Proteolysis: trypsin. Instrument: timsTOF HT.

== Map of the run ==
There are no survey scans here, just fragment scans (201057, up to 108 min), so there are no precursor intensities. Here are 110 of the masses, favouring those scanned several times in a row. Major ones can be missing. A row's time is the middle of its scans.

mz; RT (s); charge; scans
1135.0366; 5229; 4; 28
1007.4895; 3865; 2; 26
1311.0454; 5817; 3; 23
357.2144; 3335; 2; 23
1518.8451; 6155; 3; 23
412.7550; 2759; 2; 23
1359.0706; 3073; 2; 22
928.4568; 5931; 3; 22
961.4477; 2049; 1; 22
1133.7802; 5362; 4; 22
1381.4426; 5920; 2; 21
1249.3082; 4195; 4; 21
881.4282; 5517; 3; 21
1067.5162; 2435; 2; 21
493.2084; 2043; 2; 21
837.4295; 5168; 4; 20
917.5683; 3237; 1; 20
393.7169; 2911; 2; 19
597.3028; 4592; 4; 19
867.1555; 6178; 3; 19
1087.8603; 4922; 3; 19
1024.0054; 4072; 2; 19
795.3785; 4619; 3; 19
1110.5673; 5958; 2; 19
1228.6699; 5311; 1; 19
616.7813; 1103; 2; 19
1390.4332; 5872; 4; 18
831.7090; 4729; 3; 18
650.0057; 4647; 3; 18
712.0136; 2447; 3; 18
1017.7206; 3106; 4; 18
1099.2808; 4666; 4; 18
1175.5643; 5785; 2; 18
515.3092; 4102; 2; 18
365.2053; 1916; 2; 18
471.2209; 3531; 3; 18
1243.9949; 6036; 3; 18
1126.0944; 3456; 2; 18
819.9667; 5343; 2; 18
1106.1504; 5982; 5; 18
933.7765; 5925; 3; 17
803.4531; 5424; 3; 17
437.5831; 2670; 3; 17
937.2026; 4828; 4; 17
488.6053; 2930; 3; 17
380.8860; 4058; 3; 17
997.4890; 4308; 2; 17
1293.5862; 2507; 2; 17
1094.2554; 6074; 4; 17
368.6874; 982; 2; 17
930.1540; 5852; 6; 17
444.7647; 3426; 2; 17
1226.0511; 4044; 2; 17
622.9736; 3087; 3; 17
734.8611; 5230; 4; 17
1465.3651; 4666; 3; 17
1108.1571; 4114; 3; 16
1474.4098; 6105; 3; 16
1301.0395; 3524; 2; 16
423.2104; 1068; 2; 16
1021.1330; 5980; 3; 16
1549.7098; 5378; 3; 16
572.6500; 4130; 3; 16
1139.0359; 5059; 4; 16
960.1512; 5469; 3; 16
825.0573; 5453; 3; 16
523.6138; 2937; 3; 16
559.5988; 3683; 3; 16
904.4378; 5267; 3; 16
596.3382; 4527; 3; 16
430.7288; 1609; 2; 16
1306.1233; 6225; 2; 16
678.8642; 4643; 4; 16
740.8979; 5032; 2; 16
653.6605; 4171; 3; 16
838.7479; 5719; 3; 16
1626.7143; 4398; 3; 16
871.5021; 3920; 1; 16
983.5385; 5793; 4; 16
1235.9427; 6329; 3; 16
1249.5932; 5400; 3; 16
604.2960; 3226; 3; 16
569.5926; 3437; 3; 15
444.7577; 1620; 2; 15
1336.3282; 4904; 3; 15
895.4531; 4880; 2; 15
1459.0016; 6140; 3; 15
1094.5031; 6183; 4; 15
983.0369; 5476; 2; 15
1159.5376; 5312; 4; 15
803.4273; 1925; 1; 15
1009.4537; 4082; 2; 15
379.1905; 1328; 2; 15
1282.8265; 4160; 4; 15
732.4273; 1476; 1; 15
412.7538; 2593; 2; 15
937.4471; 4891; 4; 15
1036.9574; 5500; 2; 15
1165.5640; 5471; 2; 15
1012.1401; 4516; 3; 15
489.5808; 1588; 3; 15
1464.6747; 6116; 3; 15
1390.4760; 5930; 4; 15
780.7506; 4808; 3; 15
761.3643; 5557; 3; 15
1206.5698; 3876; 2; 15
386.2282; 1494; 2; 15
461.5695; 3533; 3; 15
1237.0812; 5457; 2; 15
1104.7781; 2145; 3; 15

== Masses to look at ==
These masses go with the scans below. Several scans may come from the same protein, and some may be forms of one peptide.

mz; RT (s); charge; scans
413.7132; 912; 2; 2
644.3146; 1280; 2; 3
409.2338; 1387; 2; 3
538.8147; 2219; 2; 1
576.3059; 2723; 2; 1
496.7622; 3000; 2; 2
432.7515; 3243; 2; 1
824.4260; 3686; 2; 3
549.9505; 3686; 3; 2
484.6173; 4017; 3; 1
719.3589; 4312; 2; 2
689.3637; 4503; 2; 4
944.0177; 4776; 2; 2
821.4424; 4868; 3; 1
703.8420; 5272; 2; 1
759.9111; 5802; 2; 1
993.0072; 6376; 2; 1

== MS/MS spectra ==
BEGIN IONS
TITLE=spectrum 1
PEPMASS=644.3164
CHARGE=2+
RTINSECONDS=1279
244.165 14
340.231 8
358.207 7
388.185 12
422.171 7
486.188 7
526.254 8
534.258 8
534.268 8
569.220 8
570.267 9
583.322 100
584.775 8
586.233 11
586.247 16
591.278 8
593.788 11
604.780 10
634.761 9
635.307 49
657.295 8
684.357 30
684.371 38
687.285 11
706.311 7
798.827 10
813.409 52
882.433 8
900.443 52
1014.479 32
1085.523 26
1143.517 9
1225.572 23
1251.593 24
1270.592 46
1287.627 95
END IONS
Candidate sequences:
1. TTANSETPAGNPK 99%
Fragment ions: 244.165 y2; 358.207 y3; 388.185 b4; 534.258 y11-H2O++; 583.322 y6; 584.775 y12-H2O++; 586.247 b6-H2O; 593.788 y12++; 635.307 parent-H2O++; 684.371 y7; 687.285 b7-H2O; 813.409 y8; 882.433 y9-H2O; 900.443 y9; 1014.479 y10; 1085.523 y11

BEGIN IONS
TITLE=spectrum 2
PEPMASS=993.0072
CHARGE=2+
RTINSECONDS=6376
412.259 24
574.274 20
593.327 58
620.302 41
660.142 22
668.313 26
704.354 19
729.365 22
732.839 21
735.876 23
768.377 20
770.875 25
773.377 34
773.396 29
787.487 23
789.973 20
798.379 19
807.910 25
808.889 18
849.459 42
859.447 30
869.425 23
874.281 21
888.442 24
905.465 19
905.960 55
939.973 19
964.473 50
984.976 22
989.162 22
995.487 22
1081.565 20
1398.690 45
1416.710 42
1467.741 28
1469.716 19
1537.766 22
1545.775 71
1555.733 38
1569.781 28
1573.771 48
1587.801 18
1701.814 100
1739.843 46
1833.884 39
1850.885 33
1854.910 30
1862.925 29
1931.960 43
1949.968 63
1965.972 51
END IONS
Candidate sequences: unidentified

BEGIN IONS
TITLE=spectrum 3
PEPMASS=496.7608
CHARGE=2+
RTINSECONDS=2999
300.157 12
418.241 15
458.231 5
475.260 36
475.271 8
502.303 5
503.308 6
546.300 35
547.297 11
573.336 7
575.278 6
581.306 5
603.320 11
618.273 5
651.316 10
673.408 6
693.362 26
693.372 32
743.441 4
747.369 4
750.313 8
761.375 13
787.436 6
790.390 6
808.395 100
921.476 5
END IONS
Candidate sequences:
1. ALDFAGGVSR 99%
Fragment ions: 300.157 b3; 418.241 y4; 458.231 y5-NH3; 475.260 y5; 546.300 y6; 575.278 b6; 693.372 y7; 790.390 y8-H2O; 808.395 y8; 921.476 y9

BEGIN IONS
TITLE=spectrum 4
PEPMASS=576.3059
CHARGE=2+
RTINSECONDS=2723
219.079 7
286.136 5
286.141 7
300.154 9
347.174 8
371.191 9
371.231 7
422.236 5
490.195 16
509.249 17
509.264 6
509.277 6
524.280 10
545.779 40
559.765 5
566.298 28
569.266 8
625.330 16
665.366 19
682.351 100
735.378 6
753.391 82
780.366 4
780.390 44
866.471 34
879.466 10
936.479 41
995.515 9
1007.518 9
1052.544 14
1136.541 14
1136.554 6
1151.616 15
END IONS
Candidate sequences:
1. VGELAGTSVYR 99%
Fragment ions: 286.141 b3; 300.154 int GEL; 371.191 int GELA; 509.277 b6-H2O; 524.280 y4; 625.330 y5; 682.351 y6; 735.378 y7-H2O; 753.391 y7; 866.471 y8; 995.515 y9; 1052.544 y10

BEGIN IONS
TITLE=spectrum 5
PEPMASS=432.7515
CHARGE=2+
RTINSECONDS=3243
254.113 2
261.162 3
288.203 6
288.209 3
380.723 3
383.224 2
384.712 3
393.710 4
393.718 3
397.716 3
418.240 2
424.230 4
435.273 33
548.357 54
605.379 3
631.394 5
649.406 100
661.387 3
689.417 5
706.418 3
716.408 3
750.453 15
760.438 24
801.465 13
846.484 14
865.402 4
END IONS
Candidate sequences:
1. NTTLFLR 99%
Fragment ions: 261.162 int LF; 288.203 y2; 435.273 y3; 548.357 y4; 631.394 y5-H2O; 649.406 y5; 750.453 y6

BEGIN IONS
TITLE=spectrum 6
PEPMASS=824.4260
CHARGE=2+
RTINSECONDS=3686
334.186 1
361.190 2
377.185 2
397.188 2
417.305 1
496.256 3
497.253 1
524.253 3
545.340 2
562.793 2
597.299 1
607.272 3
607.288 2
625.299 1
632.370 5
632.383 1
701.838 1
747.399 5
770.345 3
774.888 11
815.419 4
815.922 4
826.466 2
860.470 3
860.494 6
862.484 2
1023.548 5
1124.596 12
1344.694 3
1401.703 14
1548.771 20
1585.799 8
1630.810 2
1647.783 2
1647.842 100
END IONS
Candidate sequences:
1. VFGGYTYLDSEIRK 99%
Fragment ions: 361.190 b4; 496.256 a5; 524.253 b5; 545.340 y4; 562.793 y9++; 607.288 b6-H2O; 625.299 b6; 632.370 y5; 747.399 y6; 770.345 b7-H2O; 774.888 y13++; 815.419 parent-H2O++; 815.922 parent-NH3++; 860.494 y7; 1023.548 y8; 1124.596 y9; 1344.694 y11; 1401.703 y12; 1548.771 y13; 1647.842 parent

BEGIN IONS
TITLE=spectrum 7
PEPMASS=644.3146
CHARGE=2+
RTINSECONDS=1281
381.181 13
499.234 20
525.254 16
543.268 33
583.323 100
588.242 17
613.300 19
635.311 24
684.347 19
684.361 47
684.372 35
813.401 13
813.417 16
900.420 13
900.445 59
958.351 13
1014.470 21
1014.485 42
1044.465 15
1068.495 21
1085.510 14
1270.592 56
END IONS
Same precursor as scan 1 and at about the same time. The peaks in common include scan 1's y6, y7, y8, y9 and y10.
Candidate sequences:
1. TTANSETPAGNPK 99%
Fragment ions: 499.234 y10-NH3++; 543.268 y11++; 583.323 y6; 635.311 parent-H2O++; 684.372 y7; 813.417 y8; 900.445 y9; 1014.485 y10; 1044.465 b11; 1068.495 y11-NH3

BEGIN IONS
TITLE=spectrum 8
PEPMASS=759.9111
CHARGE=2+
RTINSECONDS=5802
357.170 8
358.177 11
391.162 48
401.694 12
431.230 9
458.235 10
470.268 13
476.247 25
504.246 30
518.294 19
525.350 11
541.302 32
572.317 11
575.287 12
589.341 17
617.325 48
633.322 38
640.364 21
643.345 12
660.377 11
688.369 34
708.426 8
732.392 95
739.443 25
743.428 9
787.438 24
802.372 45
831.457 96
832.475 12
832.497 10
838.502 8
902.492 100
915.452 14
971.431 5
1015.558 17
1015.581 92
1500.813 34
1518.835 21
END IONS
Candidate sequences:
1. FAGDLLAVVDTLER 99%
Fragment ions: 391.162 b4; 504.246 b5; 518.294 y4; 617.325 b6; 633.322 y5; 660.377 a7; 688.369 b7; 732.392 y6; 787.438 b8; 831.457 y7; 902.492 y8; 1015.581 y9

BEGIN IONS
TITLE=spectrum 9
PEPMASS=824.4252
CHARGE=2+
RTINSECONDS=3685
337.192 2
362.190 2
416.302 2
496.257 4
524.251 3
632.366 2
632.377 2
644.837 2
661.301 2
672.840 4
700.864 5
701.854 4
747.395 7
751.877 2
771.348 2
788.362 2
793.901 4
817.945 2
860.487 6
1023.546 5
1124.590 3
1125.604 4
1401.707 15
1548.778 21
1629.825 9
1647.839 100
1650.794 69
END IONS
The same precursor as scan 6 and at about the same time. Shared peaks include that scan's b5, y5, y6, y7, y8, y9, y12 and y13.
Candidate sequences:
1. VFGGYTYLDSEIRK 99%
Fragment ions: 416.302 y3; 496.257 a5; 524.251 b5; 632.377 y5; 672.840 y11++; 747.395 y6; 788.362 b7; 860.487 y7; 1023.546 y8; 1124.590 y9; 1401.707 y12; 1548.778 y13; 1647.839 parent

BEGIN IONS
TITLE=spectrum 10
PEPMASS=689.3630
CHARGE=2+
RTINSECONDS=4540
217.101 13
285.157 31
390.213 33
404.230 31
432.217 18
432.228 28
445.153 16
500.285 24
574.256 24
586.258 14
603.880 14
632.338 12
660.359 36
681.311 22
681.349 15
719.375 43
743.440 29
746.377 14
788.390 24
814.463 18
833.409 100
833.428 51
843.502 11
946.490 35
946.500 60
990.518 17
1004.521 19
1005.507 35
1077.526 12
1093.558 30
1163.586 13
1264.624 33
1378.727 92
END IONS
Candidate sequences:
1. IGNFINSELWGK 99%
Fragment ions: 285.157 b3; 390.213 y3; 404.230 a4; 432.228 b4; 632.338 y5; 719.375 y6; 746.377 b7; 833.409 y7; 946.500 y8; 1093.558 y9; 1264.624 y11

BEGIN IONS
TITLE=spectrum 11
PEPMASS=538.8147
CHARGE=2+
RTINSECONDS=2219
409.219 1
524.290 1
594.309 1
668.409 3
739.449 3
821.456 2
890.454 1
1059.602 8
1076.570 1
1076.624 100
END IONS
Candidate sequences:
1. RVIVAEAYR 85%
2. none of these 15%
Fragment ions: 409.219 y3; 668.409 b6; 739.449 b7; 821.456 y7; 1076.624 parent

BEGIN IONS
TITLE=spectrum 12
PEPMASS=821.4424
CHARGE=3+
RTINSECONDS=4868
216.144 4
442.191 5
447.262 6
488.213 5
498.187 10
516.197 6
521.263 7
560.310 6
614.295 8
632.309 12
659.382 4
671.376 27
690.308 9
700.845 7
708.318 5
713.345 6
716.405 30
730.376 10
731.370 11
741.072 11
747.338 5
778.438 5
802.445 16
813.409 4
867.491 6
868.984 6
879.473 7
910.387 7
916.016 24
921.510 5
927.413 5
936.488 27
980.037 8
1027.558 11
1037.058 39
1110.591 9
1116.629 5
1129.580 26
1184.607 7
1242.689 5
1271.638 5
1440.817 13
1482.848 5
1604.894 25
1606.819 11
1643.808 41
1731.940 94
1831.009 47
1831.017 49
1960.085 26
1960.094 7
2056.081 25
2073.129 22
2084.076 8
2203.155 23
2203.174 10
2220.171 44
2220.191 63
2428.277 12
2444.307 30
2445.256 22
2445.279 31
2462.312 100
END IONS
Candidate sequences:
1. EIFNQVQYVVQSGPAK(cam)DLTLR 30%
2. none of these 70%
Fragment ions: 614.295 b5-H2O; 632.309 b5; 671.376 y12++; 731.370 b6; 802.445 y14++; 916.016 y16++; 980.037 y17++; 1037.058 y18++; 1110.591 y19++; 1242.689 y11; 1440.817 y13; 1643.808 b15-NH3; 1731.940 y15; 1831.009 y16; 2056.081 b18-H2O; 2073.129 y18; 2203.155 y19-NH3; 2220.171 y19; 2462.312 parent

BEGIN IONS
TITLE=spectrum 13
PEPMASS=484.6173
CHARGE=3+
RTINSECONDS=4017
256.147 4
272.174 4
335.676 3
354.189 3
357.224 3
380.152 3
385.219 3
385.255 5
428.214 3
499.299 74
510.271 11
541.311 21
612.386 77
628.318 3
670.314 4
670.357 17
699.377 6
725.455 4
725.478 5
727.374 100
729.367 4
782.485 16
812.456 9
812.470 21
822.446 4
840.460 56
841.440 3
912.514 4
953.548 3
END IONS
Candidate sequences:
1. RVEVGEGLLNLPR 99%
Fragment ions: 272.174 y2; 335.676 b6++; 357.224 a3; 385.219 b3; 385.255 y3; 499.299 y4; 541.311 b5; 612.386 y5; 670.357 b6; 699.377 a7; 725.478 y6; 727.374 b7; 782.485 y7; 812.470 a8; 822.446 b8-H2O; 840.460 b8; 953.548 b9

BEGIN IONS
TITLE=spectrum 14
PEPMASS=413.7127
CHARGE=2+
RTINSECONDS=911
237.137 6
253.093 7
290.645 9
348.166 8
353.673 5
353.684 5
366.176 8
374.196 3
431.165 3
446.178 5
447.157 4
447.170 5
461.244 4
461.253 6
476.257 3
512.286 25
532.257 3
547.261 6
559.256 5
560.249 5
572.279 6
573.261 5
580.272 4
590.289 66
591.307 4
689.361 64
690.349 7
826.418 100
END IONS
Candidate sequences:
1. HVEQASR 95%
Fragment ions: 237.137 b2; 348.166 b3-H2O; 366.176 b3; 461.244 y4; 547.261 b5-H2O; 572.279 y5-H2O; 573.261 y5-NH3; 590.289 y5; 689.361 y6; 826.418 parent

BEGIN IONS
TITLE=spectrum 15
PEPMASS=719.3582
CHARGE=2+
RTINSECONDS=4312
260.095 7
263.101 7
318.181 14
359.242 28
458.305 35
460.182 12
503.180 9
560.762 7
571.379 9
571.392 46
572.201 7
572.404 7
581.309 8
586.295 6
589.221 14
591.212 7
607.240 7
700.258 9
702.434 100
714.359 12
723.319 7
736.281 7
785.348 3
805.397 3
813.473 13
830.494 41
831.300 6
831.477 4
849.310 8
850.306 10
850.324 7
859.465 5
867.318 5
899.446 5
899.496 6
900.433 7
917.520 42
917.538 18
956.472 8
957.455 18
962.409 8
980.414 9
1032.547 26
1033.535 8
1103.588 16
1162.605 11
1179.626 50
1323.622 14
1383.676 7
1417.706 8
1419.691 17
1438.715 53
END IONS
Candidate sequences:
1. EEFDSQMLVLAR 99%
Fragment ions: 263.101 int FD; 359.242 y3; 458.305 y4; 503.180 b4-H2O; 571.392 y5; 581.309 y10-H2O++; 702.434 y6; 736.281 b6; 813.473 y7-NH3; 830.494 y7; 849.310 b7-H2O; 850.306 b7-NH3; 867.318 b7; 899.496 y8-H2O; 917.520 y8; 962.409 b8-H2O; 980.414 b8; 1032.547 y9; 1162.605 y10-NH3; 1179.626 y10

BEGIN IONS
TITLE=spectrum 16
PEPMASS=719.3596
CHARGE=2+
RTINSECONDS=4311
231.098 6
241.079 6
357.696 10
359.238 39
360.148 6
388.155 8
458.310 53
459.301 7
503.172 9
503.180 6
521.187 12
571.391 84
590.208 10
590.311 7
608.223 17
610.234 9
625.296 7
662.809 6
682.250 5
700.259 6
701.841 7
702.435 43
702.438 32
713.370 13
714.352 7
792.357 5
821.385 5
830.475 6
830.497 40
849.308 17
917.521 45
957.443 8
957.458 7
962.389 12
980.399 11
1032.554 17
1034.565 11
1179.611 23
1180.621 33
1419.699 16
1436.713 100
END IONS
Same precursor as scan 15 and at about the same time. Recurring here: scan 15's y3, y4, y5, y6, y7, y8, y9 and y10.
Candidate sequences:
1. EEFDSQMLVLAR 99%
Fragment ions: 231.098 a2; 241.079 b2-H2O; 359.238 y3; 388.155 b3-H2O; 458.310 y4; 503.180 b4-H2O; 521.187 b4; 571.391 y5; 590.208 b5-H2O; 590.311 y10++; 608.223 b5; 702.435 y6; 830.497 y7; 849.308 b7-H2O; 917.521 y8; 962.389 b8-H2O; 980.399 b8; 1032.554 y9; 1179.611 y10; 1180.621 y10 13C

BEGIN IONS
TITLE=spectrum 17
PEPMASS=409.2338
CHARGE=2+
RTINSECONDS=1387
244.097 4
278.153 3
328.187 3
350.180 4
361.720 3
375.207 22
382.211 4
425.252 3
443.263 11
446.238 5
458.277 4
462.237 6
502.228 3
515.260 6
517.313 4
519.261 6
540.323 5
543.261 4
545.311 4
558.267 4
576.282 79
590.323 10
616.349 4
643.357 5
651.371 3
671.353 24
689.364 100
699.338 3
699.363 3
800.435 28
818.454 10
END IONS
Candidate sequences:
1. KLGGSPMK 99%
Fragment ions: 278.153 y2; 375.207 y3; 425.252 b5-H2O; 443.263 b5; 462.237 y4; 502.228 y5-NH3; 519.261 y5; 540.323 b6; 558.267 y6-H2O; 576.282 y6; 643.357 a7; 671.353 b7; 689.364 y7

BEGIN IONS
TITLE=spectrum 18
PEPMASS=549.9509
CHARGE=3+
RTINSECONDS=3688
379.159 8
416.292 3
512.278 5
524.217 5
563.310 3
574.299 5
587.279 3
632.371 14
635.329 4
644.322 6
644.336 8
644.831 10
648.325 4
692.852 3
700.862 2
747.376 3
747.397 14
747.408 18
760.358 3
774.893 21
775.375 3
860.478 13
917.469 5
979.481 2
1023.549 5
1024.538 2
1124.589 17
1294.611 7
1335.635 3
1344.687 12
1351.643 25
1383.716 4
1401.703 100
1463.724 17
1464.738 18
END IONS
Same neutral mass as scan 9, in a different charge state and at about the same time. Recurring here: that scan's y3, y5, y6, y7, y8, y9 and y12.
Candidate sequences:
1. VFGGYTYLDSEIRK 99%
Fragment ions: 379.159 int GGYT; 416.292 y3; 512.278 y8++; 632.371 y5; 635.329 y10-H2O++; 644.336 y10++; 692.852 y12-NH3++; 747.397 y6; 774.893 y13++; 860.478 y7; 1023.549 y8; 1124.589 y9; 1344.687 y11; 1383.716 y12-H2O; 1401.703 y12

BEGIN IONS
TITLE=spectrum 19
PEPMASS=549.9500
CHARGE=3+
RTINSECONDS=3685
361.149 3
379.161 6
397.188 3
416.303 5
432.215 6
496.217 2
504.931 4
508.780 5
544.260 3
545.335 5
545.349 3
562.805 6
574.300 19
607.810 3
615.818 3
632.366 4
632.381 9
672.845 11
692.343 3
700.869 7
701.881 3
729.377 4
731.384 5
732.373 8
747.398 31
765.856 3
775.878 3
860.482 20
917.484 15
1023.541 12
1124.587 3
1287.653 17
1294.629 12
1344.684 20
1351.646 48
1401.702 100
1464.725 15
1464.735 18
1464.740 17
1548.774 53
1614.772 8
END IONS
Same precursor as scan 18 and at about the same time. The peaks in common include that scan's y3, y5, y6, y7, y8, y9, y11 and y12.
Candidate sequences:
1. VFGGYTYLDSEIRK 99%
Fragment ions: 379.161 int GGYT; 416.303 y3; 545.335 y4; 562.805 y9++; 632.366 y5; 672.845 y11++; 692.343 y12-H2O++; 729.377 y6-H2O; 747.398 y6; 860.482 y7; 1023.541 y8; 1124.587 y9; 1287.653 y10; 1344.684 y11; 1401.702 y12; 1548.774 y13

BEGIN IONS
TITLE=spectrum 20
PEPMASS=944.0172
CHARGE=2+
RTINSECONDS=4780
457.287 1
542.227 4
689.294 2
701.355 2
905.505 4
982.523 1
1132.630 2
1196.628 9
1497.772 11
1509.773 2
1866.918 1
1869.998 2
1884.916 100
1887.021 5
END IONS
Candidate sequences:
1. ADLVENLNISTSQTLLR 60%
2. none of these 40%
Fragment ions: 905.505 y8; 982.523 b9; 1132.630 y10; 1887.021 parent

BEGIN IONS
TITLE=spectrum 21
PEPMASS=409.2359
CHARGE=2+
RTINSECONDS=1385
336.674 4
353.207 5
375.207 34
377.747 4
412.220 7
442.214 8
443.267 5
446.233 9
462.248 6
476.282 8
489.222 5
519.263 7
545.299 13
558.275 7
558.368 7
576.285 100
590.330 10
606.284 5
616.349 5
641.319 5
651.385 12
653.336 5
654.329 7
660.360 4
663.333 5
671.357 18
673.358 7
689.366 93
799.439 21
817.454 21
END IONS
The same precursor as scan 17 and at about the same time. Shared peaks include scan 17's b5, b7, y3, y5, y6 and y7.
Candidate sequences:
1. KLGGSPMK 99%
Fragment ions: 336.674 y7-NH3++; 375.207 y3; 443.267 b5; 519.263 y5; 558.275 y6-H2O; 576.285 y6; 654.329 b7-NH3; 671.357 b7; 689.366 y7

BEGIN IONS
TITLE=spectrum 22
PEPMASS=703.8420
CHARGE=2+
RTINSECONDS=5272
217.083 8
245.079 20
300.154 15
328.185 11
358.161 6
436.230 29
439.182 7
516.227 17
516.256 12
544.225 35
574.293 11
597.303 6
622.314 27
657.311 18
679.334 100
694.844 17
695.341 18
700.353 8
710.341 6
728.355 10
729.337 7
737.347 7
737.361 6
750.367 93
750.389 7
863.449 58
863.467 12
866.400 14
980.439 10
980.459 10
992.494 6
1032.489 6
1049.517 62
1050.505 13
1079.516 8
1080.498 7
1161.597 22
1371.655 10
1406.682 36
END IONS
Candidate sequences:
1. DELGELAGWFNR 99%
Fragment ions: 217.083 a2; 245.079 b2; 300.154 int ELG; 358.161 b3; 436.230 y3; 516.227 a5; 516.256 y9-H2O++; 544.225 b5; 622.314 y4; 657.311 b6; 679.334 y5; 694.844 parent-H2O++; 695.341 parent-H2O++ 13C; 700.353 a7; 710.341 b7-H2O; 728.355 b7; 750.367 y6; 863.449 y7; 992.494 y8; 1032.489 y9-NH3; 1049.517 y9

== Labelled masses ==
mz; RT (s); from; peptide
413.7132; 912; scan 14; HVEQASR
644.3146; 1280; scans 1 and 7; TTANSETPAGNPK
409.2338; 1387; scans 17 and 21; KLGGSPMK
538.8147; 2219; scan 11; RVIVAEAYR
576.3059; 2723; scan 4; VGELAGTSVYR
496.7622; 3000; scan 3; ALDFAGGVSR
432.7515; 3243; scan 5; NTTLFLR
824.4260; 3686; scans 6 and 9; VFGGYTYLDSEIRK
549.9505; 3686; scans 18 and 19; VFGGYTYLDSEIRK
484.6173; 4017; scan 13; RVEVGEGLLNLPR
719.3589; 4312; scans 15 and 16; EEFDSQMLVLAR
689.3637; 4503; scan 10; IGNFINSELWGK
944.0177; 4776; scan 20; ADLVENLNISTSQTLLR (uncertain)
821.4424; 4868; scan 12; EIFNQVQYVVQSGPAK(cam)DLTLR (only a guess)
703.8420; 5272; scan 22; DELGELAGWFNR
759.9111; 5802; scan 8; FAGDLLAVVDTLER
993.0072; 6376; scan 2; unknown